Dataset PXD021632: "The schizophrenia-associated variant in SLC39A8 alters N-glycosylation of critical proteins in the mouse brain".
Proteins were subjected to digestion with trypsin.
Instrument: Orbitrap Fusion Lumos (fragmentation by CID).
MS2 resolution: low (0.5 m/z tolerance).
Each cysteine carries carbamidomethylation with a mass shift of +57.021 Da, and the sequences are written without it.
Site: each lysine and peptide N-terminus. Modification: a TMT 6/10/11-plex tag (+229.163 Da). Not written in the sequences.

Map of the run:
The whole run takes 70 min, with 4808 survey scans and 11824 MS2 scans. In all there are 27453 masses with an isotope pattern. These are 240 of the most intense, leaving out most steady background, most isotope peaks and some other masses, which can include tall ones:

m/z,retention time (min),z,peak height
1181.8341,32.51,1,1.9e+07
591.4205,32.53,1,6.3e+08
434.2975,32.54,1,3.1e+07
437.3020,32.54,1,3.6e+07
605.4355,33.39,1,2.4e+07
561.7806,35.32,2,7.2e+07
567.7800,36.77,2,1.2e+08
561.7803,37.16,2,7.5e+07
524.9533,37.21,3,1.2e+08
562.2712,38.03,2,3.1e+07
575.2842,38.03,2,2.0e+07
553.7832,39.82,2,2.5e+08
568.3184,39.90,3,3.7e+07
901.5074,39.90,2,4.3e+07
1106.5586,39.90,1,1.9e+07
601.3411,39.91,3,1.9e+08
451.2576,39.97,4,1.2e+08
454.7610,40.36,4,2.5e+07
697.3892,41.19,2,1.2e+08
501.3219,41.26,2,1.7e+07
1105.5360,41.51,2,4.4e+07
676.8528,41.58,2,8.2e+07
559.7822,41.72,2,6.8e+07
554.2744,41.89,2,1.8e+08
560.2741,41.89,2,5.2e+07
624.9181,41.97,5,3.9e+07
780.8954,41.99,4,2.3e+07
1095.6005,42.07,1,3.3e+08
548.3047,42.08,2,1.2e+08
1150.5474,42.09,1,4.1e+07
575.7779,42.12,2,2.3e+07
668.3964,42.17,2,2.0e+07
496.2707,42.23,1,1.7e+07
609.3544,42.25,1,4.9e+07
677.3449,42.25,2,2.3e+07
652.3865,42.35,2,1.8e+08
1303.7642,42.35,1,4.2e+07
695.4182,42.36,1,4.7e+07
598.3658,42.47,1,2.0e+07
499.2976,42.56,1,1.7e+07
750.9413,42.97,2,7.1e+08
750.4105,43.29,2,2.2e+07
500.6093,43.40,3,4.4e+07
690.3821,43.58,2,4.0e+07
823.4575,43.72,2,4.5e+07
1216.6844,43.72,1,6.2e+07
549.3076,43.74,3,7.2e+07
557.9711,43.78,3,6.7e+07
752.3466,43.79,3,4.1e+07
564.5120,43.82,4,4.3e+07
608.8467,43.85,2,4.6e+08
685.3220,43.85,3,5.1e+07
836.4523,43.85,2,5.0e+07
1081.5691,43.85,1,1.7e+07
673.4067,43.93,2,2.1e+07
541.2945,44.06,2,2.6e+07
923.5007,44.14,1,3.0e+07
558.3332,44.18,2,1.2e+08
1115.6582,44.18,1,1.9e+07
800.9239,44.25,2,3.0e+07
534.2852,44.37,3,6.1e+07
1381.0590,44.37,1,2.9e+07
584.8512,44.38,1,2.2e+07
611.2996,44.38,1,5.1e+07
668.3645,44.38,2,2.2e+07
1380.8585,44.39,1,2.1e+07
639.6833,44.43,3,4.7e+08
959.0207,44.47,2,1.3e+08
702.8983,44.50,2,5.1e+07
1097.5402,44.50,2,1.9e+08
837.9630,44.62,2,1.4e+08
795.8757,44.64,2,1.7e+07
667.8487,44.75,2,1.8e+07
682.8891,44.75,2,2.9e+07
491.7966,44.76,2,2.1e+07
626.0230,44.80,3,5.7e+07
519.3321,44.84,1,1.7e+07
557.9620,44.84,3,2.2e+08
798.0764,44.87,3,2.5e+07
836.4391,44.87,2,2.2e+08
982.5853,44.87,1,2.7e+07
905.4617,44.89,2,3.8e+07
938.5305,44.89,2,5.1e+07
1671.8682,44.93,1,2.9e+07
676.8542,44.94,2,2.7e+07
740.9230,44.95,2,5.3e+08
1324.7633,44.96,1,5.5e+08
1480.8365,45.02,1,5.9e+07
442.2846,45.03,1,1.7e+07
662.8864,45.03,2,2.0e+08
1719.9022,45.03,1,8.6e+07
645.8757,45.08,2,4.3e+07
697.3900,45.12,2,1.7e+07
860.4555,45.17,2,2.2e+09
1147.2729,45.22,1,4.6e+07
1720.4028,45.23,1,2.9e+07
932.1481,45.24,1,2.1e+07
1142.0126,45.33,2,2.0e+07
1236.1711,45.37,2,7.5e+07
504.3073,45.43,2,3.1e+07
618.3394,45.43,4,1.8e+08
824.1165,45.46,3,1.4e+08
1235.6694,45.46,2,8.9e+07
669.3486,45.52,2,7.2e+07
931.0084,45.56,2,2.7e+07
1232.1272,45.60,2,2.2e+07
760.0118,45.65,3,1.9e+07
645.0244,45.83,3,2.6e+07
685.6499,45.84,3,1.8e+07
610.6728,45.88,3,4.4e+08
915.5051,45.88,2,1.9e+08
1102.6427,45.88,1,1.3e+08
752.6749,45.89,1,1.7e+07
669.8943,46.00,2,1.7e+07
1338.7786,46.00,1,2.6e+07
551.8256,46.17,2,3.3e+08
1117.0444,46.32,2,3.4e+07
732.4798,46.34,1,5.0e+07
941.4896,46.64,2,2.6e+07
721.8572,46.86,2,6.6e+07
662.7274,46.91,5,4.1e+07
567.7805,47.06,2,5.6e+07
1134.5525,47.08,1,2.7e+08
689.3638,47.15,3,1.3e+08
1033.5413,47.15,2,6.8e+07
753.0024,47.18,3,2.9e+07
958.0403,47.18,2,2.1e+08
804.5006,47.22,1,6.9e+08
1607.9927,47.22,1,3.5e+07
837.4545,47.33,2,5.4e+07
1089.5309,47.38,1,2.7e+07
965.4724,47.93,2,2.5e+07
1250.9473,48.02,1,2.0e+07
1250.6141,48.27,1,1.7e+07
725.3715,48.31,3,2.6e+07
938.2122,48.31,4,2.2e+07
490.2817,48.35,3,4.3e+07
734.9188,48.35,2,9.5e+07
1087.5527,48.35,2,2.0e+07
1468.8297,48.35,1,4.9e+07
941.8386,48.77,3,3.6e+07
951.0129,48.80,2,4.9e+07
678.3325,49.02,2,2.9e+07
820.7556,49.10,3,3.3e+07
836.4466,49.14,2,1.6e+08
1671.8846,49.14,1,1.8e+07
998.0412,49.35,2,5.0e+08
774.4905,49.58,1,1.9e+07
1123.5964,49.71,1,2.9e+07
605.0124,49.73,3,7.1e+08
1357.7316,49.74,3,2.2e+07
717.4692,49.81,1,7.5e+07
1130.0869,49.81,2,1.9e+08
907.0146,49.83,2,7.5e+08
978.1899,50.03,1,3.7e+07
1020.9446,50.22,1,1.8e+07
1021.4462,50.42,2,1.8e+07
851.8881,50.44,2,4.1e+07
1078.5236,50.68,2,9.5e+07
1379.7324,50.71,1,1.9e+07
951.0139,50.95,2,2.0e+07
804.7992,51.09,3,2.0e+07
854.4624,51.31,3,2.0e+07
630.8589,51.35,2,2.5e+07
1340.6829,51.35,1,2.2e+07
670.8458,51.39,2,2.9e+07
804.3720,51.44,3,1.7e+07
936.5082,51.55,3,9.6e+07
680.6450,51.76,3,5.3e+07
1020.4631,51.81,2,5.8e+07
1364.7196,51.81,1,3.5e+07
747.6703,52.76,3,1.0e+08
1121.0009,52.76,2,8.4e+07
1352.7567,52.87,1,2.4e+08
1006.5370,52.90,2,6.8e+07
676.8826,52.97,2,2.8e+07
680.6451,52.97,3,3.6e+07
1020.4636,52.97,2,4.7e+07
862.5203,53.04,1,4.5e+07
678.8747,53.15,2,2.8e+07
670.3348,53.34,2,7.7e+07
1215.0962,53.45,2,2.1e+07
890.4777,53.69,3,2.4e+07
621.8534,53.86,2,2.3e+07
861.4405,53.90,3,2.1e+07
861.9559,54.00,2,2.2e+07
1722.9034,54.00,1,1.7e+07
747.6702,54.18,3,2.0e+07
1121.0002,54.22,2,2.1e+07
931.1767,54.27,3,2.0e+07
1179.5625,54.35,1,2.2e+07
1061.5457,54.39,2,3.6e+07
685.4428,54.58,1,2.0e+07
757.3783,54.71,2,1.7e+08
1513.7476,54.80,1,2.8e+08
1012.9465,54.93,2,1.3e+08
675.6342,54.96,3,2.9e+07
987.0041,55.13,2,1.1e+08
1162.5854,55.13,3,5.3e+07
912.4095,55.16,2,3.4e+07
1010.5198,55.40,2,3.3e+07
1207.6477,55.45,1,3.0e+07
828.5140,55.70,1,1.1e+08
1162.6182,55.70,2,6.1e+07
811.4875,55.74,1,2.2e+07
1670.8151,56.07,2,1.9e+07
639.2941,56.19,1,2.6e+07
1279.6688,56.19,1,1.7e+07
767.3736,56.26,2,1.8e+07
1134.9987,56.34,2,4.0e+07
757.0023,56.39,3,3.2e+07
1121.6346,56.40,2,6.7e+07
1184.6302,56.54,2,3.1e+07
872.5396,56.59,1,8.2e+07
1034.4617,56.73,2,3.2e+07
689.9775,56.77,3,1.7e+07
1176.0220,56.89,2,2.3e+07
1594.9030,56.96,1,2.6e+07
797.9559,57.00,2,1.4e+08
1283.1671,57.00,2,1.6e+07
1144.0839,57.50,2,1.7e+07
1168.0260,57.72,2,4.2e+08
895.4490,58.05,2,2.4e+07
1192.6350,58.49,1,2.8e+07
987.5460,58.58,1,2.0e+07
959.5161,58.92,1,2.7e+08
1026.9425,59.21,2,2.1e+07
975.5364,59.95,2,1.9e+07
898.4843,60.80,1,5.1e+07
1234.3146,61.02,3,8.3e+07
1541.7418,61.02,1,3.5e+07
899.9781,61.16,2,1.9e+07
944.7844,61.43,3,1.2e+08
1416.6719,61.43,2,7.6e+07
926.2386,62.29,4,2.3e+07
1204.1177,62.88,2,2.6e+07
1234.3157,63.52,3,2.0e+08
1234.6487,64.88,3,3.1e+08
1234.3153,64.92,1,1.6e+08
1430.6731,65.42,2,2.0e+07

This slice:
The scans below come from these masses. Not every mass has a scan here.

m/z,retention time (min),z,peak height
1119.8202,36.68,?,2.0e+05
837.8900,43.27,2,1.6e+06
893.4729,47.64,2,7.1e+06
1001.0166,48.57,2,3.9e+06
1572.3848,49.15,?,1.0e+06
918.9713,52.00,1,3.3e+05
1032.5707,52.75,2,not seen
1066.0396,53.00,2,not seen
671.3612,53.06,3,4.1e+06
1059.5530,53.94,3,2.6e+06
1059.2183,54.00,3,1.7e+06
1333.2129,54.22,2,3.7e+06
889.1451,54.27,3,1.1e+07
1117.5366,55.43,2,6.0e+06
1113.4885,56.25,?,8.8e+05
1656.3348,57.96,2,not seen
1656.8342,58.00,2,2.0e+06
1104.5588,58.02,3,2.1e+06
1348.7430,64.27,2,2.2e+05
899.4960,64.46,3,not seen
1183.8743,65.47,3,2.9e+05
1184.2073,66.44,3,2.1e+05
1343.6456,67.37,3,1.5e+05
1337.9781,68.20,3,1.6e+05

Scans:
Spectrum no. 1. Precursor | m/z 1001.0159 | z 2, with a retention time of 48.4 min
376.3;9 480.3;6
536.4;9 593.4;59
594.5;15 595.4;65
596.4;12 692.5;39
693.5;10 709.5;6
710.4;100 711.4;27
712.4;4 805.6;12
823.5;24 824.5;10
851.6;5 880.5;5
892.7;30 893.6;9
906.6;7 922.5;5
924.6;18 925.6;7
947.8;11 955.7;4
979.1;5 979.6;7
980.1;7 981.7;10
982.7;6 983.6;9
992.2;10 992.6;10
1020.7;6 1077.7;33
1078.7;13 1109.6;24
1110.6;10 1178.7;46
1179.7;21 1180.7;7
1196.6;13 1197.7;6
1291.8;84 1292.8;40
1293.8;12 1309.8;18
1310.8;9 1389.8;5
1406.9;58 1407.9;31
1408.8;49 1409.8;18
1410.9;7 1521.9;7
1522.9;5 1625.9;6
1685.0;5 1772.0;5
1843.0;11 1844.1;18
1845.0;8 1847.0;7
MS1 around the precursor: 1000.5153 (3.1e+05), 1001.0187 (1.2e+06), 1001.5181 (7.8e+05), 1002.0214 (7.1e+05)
First choice: SYDN(deam)ITGQSIVGCK
Conf.: firm, 98%
Peak identities:
376.3  y1+
536.4  y2+
593.4  y3+
692.5  y4+
805.6  y5+
892.7  y6+
1020.7  y7+
1077.7  y8+
1178.7  y9+
1291.8  y10+
1406.9  y11+
1521.9  y12+
1685.0  y13+
480.3  b2+
595.4  b3+
710.4  b4+
823.5  b5+
924.6  b6+
981.7  b7+
1109.6  b8+
1196.6  b9+
1309.8  b10+
1408.8  b11+
1625.9  b13+
1389.8  y11-NH3+
906.6  b6-H2O+
992.2  precursor-H2O++
594.5  y3+ isotope
596.4  b3+ isotope
693.5  y4+ isotope
711.4  b4+ isotope
824.5  b5+ isotope
893.6  y6+ isotope
925.6  b6+ isotope
982.7  b7+ isotope
1078.7  y8+ isotope
1110.6  b8+ isotope
1179.7  y9+ isotope
1197.7  b9+ isotope
1292.8  y10+ isotope
1310.8  b10+ isotope
1407.9  y11+ isotope
1409.8  b11+ isotope
1522.9  y12+ isotope

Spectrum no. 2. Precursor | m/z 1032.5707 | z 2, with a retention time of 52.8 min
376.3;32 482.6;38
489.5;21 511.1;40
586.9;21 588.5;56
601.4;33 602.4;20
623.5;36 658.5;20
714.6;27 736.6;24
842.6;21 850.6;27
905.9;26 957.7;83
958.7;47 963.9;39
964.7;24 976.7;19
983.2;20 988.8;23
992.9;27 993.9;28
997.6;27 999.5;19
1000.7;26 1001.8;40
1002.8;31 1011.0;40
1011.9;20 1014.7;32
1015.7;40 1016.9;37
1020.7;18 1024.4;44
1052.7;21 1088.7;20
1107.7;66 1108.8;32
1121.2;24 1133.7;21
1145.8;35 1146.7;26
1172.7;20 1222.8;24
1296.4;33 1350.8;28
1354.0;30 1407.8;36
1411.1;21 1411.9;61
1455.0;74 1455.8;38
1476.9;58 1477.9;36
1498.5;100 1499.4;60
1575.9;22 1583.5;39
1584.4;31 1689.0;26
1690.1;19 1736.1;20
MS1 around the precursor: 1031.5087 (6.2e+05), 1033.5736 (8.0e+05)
First choice: VSANIQN(deam)MTTADVIK
Conf.: firm, 99%
Peak identities:
376.3  y1+
489.5  y2+
588.5  y3+
976.7  y7+
1107.7  y8+
1222.8  y9+
1350.8  y10+
1736.1  y14+
601.4  b4+
714.6  b5+
842.6  b6+
957.7  b7+
1088.7  b8+
1476.9  b12+
1575.9  b13+
1689.0  b14+
1172.7  b9-NH3+
958.7  b7+ isotope
1108.8  y8+ isotope
1477.9  b12+ isotope
1690.1  b14+ isotope

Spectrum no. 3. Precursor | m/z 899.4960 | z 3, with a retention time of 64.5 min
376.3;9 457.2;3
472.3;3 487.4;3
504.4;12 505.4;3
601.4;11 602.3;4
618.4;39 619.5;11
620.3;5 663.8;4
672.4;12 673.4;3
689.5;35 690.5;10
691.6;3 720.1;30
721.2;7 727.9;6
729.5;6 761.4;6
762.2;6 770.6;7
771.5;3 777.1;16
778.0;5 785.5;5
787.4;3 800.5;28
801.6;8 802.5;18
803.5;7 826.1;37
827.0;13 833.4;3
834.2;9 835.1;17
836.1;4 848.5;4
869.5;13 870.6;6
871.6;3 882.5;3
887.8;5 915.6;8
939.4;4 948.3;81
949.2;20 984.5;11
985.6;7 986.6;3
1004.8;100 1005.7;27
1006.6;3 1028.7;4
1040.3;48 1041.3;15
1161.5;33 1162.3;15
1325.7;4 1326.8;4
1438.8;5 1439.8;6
First choice: LEPN(deam)SVDPENITEILIANQK
Conf.: tentative, 55%
Also possible: LEPNSVDPEN(deam)ITEILIANQK [tentative, 40%]
Peak identities (best match):
376.3  y1+
504.4  y2+
618.4  y3+
689.5  y4+
802.5  y5+
915.6  y6+
1028.7  y7+
472.3  b2+
1325.7  b10+
1438.8  b11+
720.1  b11++
770.6  b12++
835.1  b13++
948.3  b15++
1004.8  b16++
1040.3  b17++
1161.5  b19++
487.4  y2-NH3+
601.4  y3-NH3+
672.4  y4-NH3+
785.5  y5-NH3+
826.1  b13-H2O++
882.5  b14-H2O++
505.4  y2+ isotope
602.3  y3-NH3+ isotope
619.5  y3+ isotope
673.4  y4-NH3+ isotope
690.5  y4+ isotope
803.5  y5+ isotope
1326.8  b10+ isotope

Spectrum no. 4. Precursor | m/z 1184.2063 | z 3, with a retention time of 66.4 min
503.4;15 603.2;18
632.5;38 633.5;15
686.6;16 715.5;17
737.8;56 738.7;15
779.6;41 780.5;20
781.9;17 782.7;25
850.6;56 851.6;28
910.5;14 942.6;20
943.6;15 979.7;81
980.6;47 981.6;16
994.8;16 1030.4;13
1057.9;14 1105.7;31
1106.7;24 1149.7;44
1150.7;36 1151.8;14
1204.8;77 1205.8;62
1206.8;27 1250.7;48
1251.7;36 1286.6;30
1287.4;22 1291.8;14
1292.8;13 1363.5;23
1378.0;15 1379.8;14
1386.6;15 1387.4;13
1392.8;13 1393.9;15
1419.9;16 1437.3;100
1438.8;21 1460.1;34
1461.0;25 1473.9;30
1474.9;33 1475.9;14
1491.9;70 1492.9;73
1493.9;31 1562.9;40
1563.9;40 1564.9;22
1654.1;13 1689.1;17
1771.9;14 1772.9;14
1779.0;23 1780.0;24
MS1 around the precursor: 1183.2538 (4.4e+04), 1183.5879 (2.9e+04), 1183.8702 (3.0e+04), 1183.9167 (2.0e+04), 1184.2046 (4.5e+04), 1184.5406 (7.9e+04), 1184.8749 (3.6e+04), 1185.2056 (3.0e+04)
First choice: YFN(deam)WTYVSTVASEGDYGETGIEAFEQEAR with an M+1 precursor
Conf.: good, 90%
Peak identities:
503.4  y4+
632.5  y5+
779.6  y6+
850.6  y7+
979.7  y8+
1149.7  y10+
1250.7  y11+
1379.8  y12+
1771.9  y16+
994.8  y18++
1030.4  y19++
942.6  b5+
1105.7  b6+
1204.8  b7+
603.2  b7++
1291.8  b8+
1392.8  b9+
1491.9  b10+
1562.9  b11+
1779.0  b13+
1057.9  b16++
1286.6  b21++
1386.6  b23++
1460.1  b24++
1473.9  b10-H2O+
1474.9  b10-NH3+
633.5  y5+ isotope
780.5  y6+ isotope
851.6  y7+ isotope
943.6  b5+ isotope
980.6  y8+ isotope
1106.7  b6+ isotope
1205.8  b7+ isotope
1251.7  y11+ isotope
1292.8  b8+ isotope
1475.9  b10-NH3+ isotope
1492.9  b10+ isotope
1563.9  b11+ isotope
1772.9  y16+ isotope
1780.0  b13+ isotope

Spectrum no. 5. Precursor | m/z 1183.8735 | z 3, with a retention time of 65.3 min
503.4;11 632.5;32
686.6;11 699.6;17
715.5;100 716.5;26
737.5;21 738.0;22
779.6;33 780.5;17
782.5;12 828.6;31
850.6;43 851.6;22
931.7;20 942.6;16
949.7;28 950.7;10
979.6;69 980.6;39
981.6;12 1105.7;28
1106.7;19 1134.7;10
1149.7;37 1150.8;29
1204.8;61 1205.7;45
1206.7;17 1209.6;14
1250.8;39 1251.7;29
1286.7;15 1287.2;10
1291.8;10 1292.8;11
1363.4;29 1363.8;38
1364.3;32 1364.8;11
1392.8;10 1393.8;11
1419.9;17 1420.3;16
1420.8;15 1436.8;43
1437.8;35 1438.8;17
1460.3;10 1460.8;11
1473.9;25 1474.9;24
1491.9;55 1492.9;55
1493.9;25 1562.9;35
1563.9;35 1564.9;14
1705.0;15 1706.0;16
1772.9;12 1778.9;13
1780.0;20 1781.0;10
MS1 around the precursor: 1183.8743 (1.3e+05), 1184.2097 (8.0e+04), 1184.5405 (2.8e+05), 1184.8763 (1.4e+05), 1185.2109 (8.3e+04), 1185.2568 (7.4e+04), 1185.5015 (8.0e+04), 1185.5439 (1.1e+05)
First choice: YFN(deam)WTYVSTVASEGDYGETGIEAFEQEAR
Conf.: good, 90%
Peak identities:
503.4  y4+
632.5  y5+
779.6  y6+
850.6  y7+
979.6  y8+
1149.7  y10+
1250.8  y11+
1436.8  y13+
942.6  b5+
1105.7  b6+
1204.8  b7+
1291.8  b8+
1392.8  b9+
1491.9  b10+
1562.9  b11+
1778.9  b13+
1419.9  y13-NH3+
1473.9  b10-H2O+
780.5  y6+ isotope
851.6  y7+ isotope
980.6  y8+ isotope
1106.7  b6+ isotope
1205.7  b7+ isotope
1251.7  y11+ isotope
1437.8  y13+ isotope
1492.9  b10+ isotope
1563.9  b11+ isotope

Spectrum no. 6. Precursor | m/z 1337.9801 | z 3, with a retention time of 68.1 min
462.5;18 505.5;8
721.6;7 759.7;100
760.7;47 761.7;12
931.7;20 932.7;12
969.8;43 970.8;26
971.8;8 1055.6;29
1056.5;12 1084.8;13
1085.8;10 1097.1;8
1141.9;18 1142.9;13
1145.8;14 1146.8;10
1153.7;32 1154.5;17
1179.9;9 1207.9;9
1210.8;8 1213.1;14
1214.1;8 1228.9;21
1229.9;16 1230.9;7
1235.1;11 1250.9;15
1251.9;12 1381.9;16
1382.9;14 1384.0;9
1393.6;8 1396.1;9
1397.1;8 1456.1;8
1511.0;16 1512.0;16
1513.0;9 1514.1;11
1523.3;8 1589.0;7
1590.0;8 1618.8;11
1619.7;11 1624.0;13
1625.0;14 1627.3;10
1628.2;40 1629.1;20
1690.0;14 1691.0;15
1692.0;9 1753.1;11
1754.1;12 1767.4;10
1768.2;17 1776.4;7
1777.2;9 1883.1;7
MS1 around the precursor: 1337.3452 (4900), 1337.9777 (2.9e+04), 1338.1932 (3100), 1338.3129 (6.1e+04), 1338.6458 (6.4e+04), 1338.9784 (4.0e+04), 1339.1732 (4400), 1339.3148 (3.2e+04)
First choice: ITYVEN(deam)QTAMELEEQVTLTCEASGDPIPSITWR
Conf.: fair, 65%
Also possible: ITYVENQ(deam)TAMELEEQVTLTCEASGDPIPSITWR [speculative, 10%]
Peak identities (best match):
462.5  y3+
759.7  y6+
969.8  y8+
1084.8  y9+
1141.9  y10+
1228.9  y11+
1589.0  y14+
1690.0  y15+
1179.9  b8+
1250.9  b9+
1381.9  b10+
1511.0  b11+
1624.0  b12+
1753.1  b13+
1213.1  b19++
1210.8  y11-H2O+
1456.1  b24-H2O++
760.7  y6+ isotope
970.8  y8+ isotope
1085.8  y9+ isotope
1142.9  y10+ isotope
1229.9  y11+ isotope
1382.9  b10+ isotope
1512.0  b11+ isotope
1625.0  b12+ isotope
1691.0  y15+ isotope
1754.1  b13+ isotope

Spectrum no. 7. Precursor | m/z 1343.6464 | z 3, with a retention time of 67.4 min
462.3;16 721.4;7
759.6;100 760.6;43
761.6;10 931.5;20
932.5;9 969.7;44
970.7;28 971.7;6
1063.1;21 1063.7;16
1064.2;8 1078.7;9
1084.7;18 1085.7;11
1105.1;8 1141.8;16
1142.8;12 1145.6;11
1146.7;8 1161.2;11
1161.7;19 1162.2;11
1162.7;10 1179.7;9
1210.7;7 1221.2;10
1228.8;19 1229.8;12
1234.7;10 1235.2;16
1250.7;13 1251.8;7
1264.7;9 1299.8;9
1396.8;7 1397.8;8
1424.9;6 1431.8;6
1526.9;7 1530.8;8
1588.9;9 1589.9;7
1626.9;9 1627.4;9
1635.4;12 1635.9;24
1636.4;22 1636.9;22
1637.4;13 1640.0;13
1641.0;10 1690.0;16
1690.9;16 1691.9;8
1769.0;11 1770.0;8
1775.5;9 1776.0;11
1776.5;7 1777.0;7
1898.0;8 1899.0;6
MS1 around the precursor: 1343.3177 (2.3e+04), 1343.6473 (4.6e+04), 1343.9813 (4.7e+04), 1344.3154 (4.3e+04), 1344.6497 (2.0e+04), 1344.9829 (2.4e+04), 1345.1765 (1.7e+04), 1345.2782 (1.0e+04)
First choice: ITYVEN(deam)QTAM(ox)ELEEQVTLTCEASGDPIPSITWR with an M+1 precursor
Conf.: good, 85%
Peak identities:
462.3  y3+
759.6  y6+
969.7  y8+
1084.7  y9+
1141.8  y10+
1228.8  y11+
1299.8  y12+
1588.9  y14+
1690.0  y15+
1078.7  b7+
1179.7  b8+
1250.7  b9+
1397.8  b10+
1526.9  b11+
1640.0  b12+
1769.0  b13+
1898.0  b14+
1063.1  b16++
1635.4  b27++
1210.7  y11-H2O+
1161.2  b18-H2O++
760.6  y6+ isotope
970.7  y8+ isotope
1085.7  y9+ isotope
1142.8  y10+ isotope
1229.8  y11+ isotope
1589.9  y14+ isotope
1641.0  b12+ isotope
1690.9  y15+ isotope
1770.0  b13+ isotope
1899.0  b14+ isotope

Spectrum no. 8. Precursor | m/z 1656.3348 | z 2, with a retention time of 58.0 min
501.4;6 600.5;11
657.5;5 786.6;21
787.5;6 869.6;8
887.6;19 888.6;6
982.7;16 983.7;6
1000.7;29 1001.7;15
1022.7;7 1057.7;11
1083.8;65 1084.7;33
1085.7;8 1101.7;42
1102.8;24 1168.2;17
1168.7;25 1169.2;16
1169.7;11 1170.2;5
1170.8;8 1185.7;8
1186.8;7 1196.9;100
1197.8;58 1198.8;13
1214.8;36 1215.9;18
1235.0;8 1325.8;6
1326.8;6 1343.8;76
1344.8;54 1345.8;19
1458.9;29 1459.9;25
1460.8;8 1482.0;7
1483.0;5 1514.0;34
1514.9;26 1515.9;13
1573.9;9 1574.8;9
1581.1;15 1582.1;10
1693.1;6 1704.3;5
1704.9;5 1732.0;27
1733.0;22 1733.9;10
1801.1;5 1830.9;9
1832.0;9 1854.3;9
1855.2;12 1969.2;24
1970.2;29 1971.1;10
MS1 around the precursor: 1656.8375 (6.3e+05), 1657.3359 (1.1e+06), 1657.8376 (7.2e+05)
First choice: AEAVGETLTLPGLVSADN(deam)GTYTCEAANK
Conf.: firm, 98%
Peak identities:
1022.7  y7+
1185.7  y8+
1343.8  y10+
1458.9  y11+
1573.9  y12+
1732.0  y14+
1830.9  y15+
501.4  b3+
600.5  b4+
657.5  b5+
786.6  b6+
887.6  b7+
1000.7  b8+
1101.7  b9+
1214.8  b10+
1482.0  b13+
1581.1  b14+
1854.3  b17+
1969.2  b18+
1168.7  y8-NH3+
1325.8  y10-H2O+
869.6  b7-H2O+
982.7  b8-H2O+
1083.8  b9-H2O+
1196.9  b10-H2O+
787.5  b6+ isotope
888.6  b7+ isotope
983.7  b8-H2O+ isotope
1001.7  b8+ isotope
1084.7  b9-H2O+ isotope
1102.8  b9+ isotope
1197.8  b10-H2O+ isotope
1215.9  b10+ isotope
1344.8  y10+ isotope
1459.9  y11+ isotope
1483.0  b13+ isotope
1574.8  y12+ isotope
1582.1  b14+ isotope
1733.0  y14+ isotope
1832.0  y15+ isotope
1855.2  b17+ isotope
1970.2  b18+ isotope

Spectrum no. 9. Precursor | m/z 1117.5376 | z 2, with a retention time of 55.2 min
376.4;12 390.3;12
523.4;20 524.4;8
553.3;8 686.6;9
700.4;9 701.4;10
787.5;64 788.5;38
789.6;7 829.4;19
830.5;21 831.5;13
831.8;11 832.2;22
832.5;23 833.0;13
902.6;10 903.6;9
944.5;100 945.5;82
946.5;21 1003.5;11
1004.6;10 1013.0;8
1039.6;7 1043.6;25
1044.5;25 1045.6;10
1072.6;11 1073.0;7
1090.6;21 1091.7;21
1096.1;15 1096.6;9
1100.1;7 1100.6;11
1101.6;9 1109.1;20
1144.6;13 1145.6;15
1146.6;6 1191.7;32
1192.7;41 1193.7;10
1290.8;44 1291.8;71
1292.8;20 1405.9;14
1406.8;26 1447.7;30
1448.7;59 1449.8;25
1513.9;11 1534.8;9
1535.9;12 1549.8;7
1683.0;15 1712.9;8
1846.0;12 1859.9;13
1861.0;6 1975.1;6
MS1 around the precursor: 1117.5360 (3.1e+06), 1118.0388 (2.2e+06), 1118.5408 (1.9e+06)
First choice: CYFEDVTSTDTYFK
Conf.: firm, 99%
Peak identities:
376.4  y1+
523.4  y2+
686.6  y3+
787.5  y4+
902.6  y5+
1003.5  y6+
1090.6  y7+
1191.7  y8+
1290.8  y9+
1405.9  y10+
1534.8  y11+
390.3  b1+
553.3  b2+
700.4  b3+
829.4  b4+
944.5  b5+
1043.6  b6+
1144.6  b7+
1447.7  b10+
1072.6  y7-H2O+
832.5  y12-H2O++
524.4  y2+ isotope
788.5  y4+ isotope

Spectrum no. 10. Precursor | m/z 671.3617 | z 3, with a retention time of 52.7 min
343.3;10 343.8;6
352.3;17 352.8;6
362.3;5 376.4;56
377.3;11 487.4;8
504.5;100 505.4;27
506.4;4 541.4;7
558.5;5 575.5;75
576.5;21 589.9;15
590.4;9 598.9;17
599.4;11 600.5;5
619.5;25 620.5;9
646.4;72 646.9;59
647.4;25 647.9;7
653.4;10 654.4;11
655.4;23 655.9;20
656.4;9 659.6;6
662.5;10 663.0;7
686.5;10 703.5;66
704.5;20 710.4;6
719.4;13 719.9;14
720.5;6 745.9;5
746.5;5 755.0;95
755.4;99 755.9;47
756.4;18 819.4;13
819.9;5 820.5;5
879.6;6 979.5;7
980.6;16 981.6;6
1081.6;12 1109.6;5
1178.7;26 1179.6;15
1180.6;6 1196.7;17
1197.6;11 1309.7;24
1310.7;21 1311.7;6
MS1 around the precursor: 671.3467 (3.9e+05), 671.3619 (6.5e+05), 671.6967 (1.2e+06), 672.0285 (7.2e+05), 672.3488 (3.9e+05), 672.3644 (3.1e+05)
First choice: FLEPYN(deam)DSIQAQK
Conf.: good, 95%
Peak identities:
376.4  y1+
504.5  y2+
575.5  y3+
703.5  y4+
352.3  y4++
619.5  b3+
879.6  b5+
1109.6  b7+
1196.7  b8+
598.9  b8++
1309.7  b9+
655.4  b9++
719.4  b10++
755.0  b11++
819.4  b12++
487.4  y2-NH3+
686.5  y4-NH3+
1178.7  b8-H2O+
589.9  b8-H2O++
646.4  b9-H2O++
710.4  b10-H2O++
745.9  b11-H2O++
505.4  y2+ isotope
576.5  y3+ isotope
620.5  b3+ isotope
704.5  y4+ isotope
1179.6  b8-H2O+ isotope
1197.6  b8+ isotope
1310.7  b9+ isotope

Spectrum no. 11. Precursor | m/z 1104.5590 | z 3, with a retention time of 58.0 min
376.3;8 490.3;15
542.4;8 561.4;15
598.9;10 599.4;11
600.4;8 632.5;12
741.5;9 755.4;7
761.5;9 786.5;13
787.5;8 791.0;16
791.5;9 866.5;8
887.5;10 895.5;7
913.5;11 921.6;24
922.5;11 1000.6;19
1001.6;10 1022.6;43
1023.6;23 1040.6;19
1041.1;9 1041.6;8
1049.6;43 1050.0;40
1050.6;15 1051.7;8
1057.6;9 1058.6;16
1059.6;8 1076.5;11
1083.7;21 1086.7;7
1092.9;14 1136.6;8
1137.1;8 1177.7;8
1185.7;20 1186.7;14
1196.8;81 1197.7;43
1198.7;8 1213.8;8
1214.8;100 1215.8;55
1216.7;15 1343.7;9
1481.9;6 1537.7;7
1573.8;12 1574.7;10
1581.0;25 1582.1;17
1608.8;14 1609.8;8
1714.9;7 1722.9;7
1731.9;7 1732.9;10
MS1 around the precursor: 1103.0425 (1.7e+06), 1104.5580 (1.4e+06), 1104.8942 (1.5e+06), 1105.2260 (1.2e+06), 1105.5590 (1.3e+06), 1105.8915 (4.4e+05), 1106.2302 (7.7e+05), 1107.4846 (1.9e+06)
Same neutral mass as scan 8, at another charge and at about the same time. Shared peaks include that scan's b10+, b13+, b14+, y7+, y8+, y10+, y12+ and y14+.
First choice: AEAVGETLTLPGLVSADN(deam)GTYTCEAANK
Conf.: good, 95%
Peak identities:
376.3  y1+
490.3  y2+
561.4  y3+
632.5  y4+
761.5  y5+
921.6  y6+
1022.6  y7+
1185.7  y8+
1343.7  y10+
1573.8  y12+
1731.9  y14+
866.5  y14++
1049.6  y18++
600.4  b4+
786.5  b6+
887.5  b7+
1000.6  b8+
1214.8  b10+
1481.9  b13+
741.5  b13++
1581.0  b14+
791.0  b14++
1714.9  y14-NH3+
1040.6  y18-H2O++
1083.7  b9-H2O+
1136.6  b21-H2O++
922.5  y6+ isotope
1001.6  b8+ isotope
1023.6  y7+ isotope
1186.7  y8+ isotope
1215.8  b10+ isotope
1574.7  y12+ isotope
1582.1  b14+ isotope
1732.9  y14+ isotope

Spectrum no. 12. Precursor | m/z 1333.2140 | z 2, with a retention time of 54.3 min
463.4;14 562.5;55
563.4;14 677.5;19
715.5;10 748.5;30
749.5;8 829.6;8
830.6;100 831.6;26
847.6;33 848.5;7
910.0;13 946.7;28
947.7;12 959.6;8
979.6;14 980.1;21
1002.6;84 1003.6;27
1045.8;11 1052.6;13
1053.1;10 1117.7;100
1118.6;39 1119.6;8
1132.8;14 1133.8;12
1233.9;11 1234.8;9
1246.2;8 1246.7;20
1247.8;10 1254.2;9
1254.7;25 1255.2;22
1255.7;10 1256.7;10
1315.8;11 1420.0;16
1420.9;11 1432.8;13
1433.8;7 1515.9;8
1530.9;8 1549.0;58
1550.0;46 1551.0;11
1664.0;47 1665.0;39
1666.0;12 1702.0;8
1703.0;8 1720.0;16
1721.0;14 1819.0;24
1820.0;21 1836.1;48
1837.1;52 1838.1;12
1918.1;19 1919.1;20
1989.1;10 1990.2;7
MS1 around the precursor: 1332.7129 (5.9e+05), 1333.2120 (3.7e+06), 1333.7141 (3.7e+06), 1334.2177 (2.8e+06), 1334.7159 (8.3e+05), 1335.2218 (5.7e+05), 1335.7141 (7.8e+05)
First choice: QKDGDDEWTSVVVAN(deam)VSK
Conf.: firm, 98%
Peak identities:
463.4  y2+
562.5  y3+
677.5  y4+
748.5  y5+
847.6  y6+
946.7  y7+
1045.8  y8+
1132.8  y9+
1233.9  y10+
1420.0  y11+
1549.0  y12+
1664.0  y13+
1836.1  y15+
715.5  b2+
830.6  b3+
1002.6  b5+
1117.7  b6+
1246.7  b7+
1432.8  b8+
1720.0  b11+
1819.0  b12+
1918.1  b13+
959.6  b13++
1989.1  b14+
1052.6  b15++
829.6  y6-H2O+
1530.9  y12-H2O+
1515.9  b9-H2O+
1702.0  b11-H2O+
563.4  y3+ isotope
749.5  y5+ isotope
831.6  b3+ isotope
848.5  y6+ isotope
947.7  y7+ isotope
1003.6  b5+ isotope
1118.6  b6+ isotope
1133.8  y9+ isotope
1234.8  y10+ isotope
1247.8  b7+ isotope
1420.9  y11+ isotope
1433.8  b8+ isotope
1550.0  y12+ isotope
1665.0  y13+ isotope
1703.0  b11-H2O+ isotope
1721.0  b11+ isotope
1820.0  b12+ isotope
1837.1  y15+ isotope
1919.1  b13+ isotope
1990.2  b14+ isotope

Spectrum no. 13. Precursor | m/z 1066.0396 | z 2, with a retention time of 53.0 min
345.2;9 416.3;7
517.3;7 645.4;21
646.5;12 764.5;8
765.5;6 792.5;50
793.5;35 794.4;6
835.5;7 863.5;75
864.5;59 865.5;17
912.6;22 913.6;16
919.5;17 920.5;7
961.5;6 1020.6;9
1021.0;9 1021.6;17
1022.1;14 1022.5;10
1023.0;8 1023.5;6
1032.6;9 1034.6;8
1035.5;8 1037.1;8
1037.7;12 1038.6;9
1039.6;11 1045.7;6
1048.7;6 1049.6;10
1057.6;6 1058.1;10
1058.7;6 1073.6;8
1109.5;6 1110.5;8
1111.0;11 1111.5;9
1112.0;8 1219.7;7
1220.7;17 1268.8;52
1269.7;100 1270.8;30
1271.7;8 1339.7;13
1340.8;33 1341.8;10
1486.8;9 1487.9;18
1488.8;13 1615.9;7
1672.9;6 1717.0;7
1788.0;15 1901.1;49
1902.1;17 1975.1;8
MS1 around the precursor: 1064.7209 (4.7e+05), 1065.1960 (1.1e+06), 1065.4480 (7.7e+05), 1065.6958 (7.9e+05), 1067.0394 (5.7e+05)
First choice: N(deam)ATQFAPVCPQNIIDGR
Conf.: fair, 80%
Peak identities:
912.6  y8+
1268.8  y11+
1339.7  y12+
1486.8  y13+
345.2  b1+
416.3  b2+
517.3  b3+
645.4  b4+
792.5  b5+
863.5  b6+
1219.7  b9+
764.5  a5+
835.5  a6+
913.6  y8+ isotope

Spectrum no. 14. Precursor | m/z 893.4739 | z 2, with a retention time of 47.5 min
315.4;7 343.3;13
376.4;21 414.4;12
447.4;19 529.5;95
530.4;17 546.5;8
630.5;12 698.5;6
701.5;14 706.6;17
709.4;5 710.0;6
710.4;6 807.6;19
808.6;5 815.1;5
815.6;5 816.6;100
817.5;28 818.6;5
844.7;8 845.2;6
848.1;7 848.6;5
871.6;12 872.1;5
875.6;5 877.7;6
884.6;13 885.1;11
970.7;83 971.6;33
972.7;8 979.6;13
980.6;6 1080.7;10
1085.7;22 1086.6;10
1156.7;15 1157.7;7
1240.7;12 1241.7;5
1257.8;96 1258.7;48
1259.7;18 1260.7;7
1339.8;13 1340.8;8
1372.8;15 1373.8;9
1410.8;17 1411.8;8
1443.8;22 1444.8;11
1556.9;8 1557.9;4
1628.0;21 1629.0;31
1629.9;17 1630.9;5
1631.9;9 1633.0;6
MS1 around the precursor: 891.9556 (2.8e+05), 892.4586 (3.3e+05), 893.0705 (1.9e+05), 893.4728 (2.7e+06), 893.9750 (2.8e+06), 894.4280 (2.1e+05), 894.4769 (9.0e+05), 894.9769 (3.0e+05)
First choice: LADTAN(deam)YTCVAK
Conf.: firm, 99%
Peak identities:
376.4  y1+
447.4  y2+
546.5  y3+
706.6  y4+
807.6  y5+
970.7  y6+
1085.7  y7+
1156.7  y8+
1257.8  y9+
1372.8  y10+
1443.8  y11+
343.3  b1+
414.4  b2+
529.5  b3+
630.5  b4+
701.5  b5+
816.6  b6+
979.6  b7+
1080.7  b8+
1240.7  b9+
1339.8  b10+
1410.8  b11+
315.4  a1+
884.6  precursor-H2O++
530.4  b3+ isotope
808.6  y5+ isotope
817.5  b6+ isotope
971.6  y6+ isotope
980.6  b7+ isotope
1086.6  y7+ isotope
1157.7  y8+ isotope
1241.7  b9+ isotope
1258.7  y9+ isotope
1340.8  b10+ isotope
1373.8  y10+ isotope
1411.8  b11+ isotope
1444.8  y11+ isotope

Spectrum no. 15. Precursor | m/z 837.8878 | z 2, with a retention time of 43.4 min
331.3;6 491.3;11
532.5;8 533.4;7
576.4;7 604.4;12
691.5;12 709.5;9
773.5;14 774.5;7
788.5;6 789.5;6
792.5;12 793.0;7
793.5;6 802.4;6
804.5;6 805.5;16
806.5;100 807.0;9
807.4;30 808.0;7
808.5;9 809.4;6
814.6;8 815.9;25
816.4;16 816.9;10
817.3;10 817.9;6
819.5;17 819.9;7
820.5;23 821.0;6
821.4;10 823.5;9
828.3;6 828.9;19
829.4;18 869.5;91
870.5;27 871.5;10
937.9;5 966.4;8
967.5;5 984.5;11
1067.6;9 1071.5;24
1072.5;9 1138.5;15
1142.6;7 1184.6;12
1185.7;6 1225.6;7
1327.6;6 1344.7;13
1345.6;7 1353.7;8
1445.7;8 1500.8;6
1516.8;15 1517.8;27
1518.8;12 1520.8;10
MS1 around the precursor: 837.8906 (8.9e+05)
First choice: TCLSN(deam)CTASQFR
Conf.: firm, 99%
Peak identities:
709.5  y6+
869.5  y7+
984.5  y8+
1071.5  y9+
1184.6  y10+
1344.7  y11+
331.3  b1+
491.3  b2+
604.4  b3+
691.5  b4+
806.5  b5+
1067.6  b7+
1138.5  b8+
1225.6  b9+
1353.7  b10+
1500.8  b11+
1327.6  y11-NH3+
788.5  b5-H2O+
576.4  a3+
828.9  precursor-H2O++
870.5  y7+ isotope
1072.5  y9+ isotope
1185.7  y10+ isotope
1345.6  y11+ isotope

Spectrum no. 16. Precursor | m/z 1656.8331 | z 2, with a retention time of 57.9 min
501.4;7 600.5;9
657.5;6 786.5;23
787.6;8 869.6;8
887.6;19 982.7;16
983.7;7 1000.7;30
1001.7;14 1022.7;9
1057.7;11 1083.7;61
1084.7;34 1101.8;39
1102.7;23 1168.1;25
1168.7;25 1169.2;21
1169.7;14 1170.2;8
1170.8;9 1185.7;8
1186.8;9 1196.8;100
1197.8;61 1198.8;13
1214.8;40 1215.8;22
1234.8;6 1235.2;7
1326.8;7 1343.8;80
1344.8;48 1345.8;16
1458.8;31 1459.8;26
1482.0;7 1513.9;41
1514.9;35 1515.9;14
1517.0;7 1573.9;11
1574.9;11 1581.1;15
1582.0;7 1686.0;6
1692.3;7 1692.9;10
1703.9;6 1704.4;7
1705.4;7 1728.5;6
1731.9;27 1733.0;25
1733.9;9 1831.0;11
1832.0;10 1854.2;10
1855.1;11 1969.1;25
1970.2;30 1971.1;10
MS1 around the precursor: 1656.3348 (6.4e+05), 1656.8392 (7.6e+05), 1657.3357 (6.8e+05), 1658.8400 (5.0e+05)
First choice: AEAVGETLTLPGLVSADN(deam)GTYTCEAANK with an M+1 precursor
Conf.: good, 90%
Peak identities:
1022.7  y7+
1185.7  y8+
1343.8  y10+
1458.8  y11+
1573.9  y12+
1731.9  y14+
1831.0  y15+
501.4  b3+
600.5  b4+
657.5  b5+
786.5  b6+
887.6  b7+
1000.7  b8+
1101.8  b9+
1214.8  b10+
1482.0  b13+
1581.1  b14+
1854.2  b17+
1969.1  b18+
1168.7  y8-NH3+
1326.8  y10-NH3+
869.6  b7-H2O+
982.7  b8-H2O+
1083.7  b9-H2O+
1196.8  b10-H2O+
1186.8  a10+
787.6  b6+ isotope
1001.7  b8+ isotope
1084.7  b9-H2O+ isotope
1102.7  b9+ isotope
1197.8  b10-H2O+ isotope
1215.8  b10+ isotope
1344.8  y10+ isotope
1459.8  y11+ isotope
1574.9  y12+ isotope
1582.0  b14+ isotope
1733.0  y14+ isotope
1832.0  y15+ isotope
1855.1  b17+ isotope
1970.2  b18+ isotope

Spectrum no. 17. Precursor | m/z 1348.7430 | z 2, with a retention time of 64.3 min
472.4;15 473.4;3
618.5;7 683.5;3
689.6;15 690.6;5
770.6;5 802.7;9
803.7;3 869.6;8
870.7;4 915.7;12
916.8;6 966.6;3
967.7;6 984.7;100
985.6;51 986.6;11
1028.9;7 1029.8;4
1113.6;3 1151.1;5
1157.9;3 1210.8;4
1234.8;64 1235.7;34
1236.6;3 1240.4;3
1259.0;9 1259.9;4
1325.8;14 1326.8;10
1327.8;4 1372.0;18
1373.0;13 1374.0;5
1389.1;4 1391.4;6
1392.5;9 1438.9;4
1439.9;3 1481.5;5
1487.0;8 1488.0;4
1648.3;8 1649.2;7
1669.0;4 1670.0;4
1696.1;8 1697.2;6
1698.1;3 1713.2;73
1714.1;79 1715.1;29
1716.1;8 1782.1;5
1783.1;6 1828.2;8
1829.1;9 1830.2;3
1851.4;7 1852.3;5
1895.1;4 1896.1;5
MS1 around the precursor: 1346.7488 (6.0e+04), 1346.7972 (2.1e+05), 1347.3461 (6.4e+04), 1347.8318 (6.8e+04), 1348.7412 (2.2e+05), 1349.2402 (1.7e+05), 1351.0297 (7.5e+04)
First choice: LEPNSVDPEN(deam)ITEILIANQK
Conf.: firm, 99%
Peak identities:
618.5  y3+
689.6  y4+
802.7  y5+
915.7  y6+
1028.9  y7+
1157.9  y8+
1259.0  y9+
1372.0  y10+
1487.0  y11+
1713.2  y13+
1828.2  y14+
472.4  b2+
683.5  b4+
770.6  b5+
869.6  b6+
984.7  b7+
1210.8  b9+
1325.8  b10+
1438.9  b11+
1669.0  b13+
1782.1  b14+
1895.1  b15+
1696.1  y13-NH3+
966.6  b7-H2O+
967.7  b7-NH3+
473.4  b2+ isotope
690.6  y4+ isotope
803.7  y5+ isotope
870.7  b6+ isotope
916.8  y6+ isotope
985.6  b7+ isotope
1029.8  y7+ isotope
1259.9  y9+ isotope
1326.8  b10+ isotope
1373.0  y10+ isotope
1439.9  b11+ isotope
1488.0  y11+ isotope
1670.0  b13+ isotope
1697.2  y13-NH3+ isotope
1714.1  y13+ isotope
1783.1  b14+ isotope
1829.1  y14+ isotope
1896.1  b15+ isotope

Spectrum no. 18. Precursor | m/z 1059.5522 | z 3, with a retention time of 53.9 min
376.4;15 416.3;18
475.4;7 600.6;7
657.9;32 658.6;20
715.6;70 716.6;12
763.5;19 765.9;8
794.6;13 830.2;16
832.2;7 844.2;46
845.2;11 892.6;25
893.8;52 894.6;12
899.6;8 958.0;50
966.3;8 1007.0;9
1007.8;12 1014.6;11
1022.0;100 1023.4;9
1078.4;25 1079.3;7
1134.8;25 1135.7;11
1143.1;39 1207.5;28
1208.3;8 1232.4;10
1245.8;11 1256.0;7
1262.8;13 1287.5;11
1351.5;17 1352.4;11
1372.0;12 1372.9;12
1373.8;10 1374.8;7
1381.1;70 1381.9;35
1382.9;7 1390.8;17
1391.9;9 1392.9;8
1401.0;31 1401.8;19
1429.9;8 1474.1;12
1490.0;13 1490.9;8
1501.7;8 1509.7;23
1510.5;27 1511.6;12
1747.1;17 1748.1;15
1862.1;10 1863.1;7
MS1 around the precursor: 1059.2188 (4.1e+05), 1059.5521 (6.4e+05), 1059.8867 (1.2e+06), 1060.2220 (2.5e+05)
First choice: WPAEKEN(deam)DTGVVQ(deam)QLEECQVK
Conf.: good, 85%
Peak identities:
376.4  y1+
475.4  y2+
763.5  y4+
892.6  y5+
1134.8  y7+
1262.8  y8+
1490.9  y10+
1863.1  y14+
1381.1  y20++
416.3  b1+
600.6  b6++
657.9  b7++
1429.9  b8+
715.6  b8++
765.9  b9++
794.6  b10++
844.2  b11++
893.8  b12++
958.0  b13++
1022.0  b14++
1143.1  b16++
1401.0  b20++
1245.8  y8-NH3+
1135.7  y7+ isotope

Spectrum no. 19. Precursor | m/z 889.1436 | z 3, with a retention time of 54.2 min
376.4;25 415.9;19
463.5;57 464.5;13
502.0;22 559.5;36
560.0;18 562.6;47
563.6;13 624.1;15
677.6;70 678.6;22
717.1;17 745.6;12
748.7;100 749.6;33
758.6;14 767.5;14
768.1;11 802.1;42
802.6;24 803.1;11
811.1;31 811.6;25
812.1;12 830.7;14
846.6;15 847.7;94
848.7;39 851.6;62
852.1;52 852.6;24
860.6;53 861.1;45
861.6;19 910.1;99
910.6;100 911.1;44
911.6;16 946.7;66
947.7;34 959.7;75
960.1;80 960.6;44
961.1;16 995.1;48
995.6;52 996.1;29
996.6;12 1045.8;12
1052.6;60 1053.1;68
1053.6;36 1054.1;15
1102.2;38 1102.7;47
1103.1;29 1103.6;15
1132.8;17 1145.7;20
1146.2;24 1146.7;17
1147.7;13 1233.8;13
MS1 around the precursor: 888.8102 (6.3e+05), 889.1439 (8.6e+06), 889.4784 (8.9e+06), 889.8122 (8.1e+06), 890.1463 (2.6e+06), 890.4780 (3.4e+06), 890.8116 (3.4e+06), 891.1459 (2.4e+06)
The same neutral mass as scan 12, at another charge and at about the same time. Shared peaks include scan 12's y3+, y4+, y5+, y6+, y7+, y8+, y9+ and y10+.
First choice: QKDGDDEWTSVVVAN(deam)VSK
Conf.: firm, 98%
Peak identities:
376.4  y1+
463.5  y2+
562.6  y3+
677.6  y4+
748.7  y5+
847.7  y6+
946.7  y7+
1045.8  y8+
1132.8  y9+
1233.8  y10+
830.7  b3+
415.9  b3++
502.0  b5++
559.5  b6++
624.1  b7++
717.1  b8++
767.5  b9++
811.1  b10++
860.6  b11++
910.1  b12++
959.7  b13++
995.1  b14++
1052.6  b15++
1102.2  b16++
758.6  b9-H2O++
1145.7  b17++ or y17-H2O++
464.5  y2+ isotope
563.6  y3+ isotope
678.6  y4+ isotope
749.6  y5+ isotope
848.7  y6+ isotope
947.7  y7+ isotope

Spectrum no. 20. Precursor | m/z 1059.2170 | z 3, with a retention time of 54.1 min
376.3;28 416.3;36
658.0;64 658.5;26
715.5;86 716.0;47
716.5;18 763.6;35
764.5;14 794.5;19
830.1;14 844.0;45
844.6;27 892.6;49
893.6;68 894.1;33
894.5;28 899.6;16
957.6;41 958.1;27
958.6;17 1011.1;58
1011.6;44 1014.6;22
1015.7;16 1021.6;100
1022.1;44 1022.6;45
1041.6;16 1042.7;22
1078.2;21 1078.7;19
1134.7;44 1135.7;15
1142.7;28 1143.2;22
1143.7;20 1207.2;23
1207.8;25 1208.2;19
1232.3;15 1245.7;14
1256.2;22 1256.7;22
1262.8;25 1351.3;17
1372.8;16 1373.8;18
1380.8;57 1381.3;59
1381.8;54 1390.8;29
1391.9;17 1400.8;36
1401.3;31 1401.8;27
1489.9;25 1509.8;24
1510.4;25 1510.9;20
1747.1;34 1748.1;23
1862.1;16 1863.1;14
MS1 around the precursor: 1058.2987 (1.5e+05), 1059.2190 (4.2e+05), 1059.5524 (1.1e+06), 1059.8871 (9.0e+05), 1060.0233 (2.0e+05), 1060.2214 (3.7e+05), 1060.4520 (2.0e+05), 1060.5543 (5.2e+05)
Relative to scan 18, the neutral mass is about 1.01 Da lighter. Recurring here: that scan's b16++, b20++, y1+, y4+, y5+, y7+, y8+ and y20++.
First choice: WPAEKEN(deam)DTGVVQQLEECQVK
Conf.: good, 95%
Peak identities:
376.3  y1+
763.6  y4+
892.6  y5+
1021.6  y6+
1134.7  y7+
1262.8  y8+
1390.8  y9+
1489.9  y10+
1747.1  y13+
1862.1  y14+
1232.3  y17++
1380.8  y20++
416.3  b1+
658.0  b7++
715.5  b8++
794.5  b10++
844.0  b11++
893.6  b12++
957.6  b13++
1078.2  b15++
1142.7  b16++
1207.2  b17++
1351.3  b19++
1400.8  b20++
1245.7  y8-NH3+
1372.8  y9-H2O+
1373.8  y9-NH3+
764.5  y4+ isotope
1135.7  y7+ isotope
1391.9  y9+ isotope
1748.1  y13+ isotope
1863.1  y14+ isotope

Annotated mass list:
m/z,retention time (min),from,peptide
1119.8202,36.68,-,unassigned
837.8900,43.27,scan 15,TCLSN(deam)CTASQFR
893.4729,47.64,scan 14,LADTAN(deam)YTCVAK
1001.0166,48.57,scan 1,SYDN(deam)ITGQSIVGCK
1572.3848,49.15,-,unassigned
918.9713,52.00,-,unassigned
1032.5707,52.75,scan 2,VSANIQN(deam)MTTADVIK
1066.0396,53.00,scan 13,N(deam)ATQFAPVCPQNIIDGR (uncertain)
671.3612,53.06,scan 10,FLEPYN(deam)DSIQAQK
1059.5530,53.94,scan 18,WPAEKEN(deam)DTGVVQ(deam)QLEECQVK
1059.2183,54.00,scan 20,WPAEKEN(deam)DTGVVQQLEECQVK
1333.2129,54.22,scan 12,QKDGDDEWTSVVVAN(deam)VSK
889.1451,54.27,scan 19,QKDGDDEWTSVVVAN(deam)VSK
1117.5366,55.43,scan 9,CYFEDVTSTDTYFK
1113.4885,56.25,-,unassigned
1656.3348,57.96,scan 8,AEAVGETLTLPGLVSADN(deam)GTYTCEAANK
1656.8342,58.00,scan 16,AEAVGETLTLPGLVSADN(deam)GTYTCEAANK with an M+1 precursor
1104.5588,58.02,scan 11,AEAVGETLTLPGLVSADN(deam)GTYTCEAANK
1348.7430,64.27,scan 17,LEPNSVDPEN(deam)ITEILIANQK
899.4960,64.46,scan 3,LEPN(deam)SVDPENITEILIANQK (site uncertain)
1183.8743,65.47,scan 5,YFN(deam)WTYVSTVASEGDYGETGIEAFEQEAR
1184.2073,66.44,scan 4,YFN(deam)WTYVSTVASEGDYGETGIEAFEQEAR with an M+1 precursor
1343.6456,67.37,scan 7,ITYVEN(deam)QTAM(ox)ELEEQVTLTCEASGDPIPSITWR with an M+1 precursor
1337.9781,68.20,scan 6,ITYVEN(deam)QTAMELEEQVTLTCEASGDPIPSITWR (uncertain)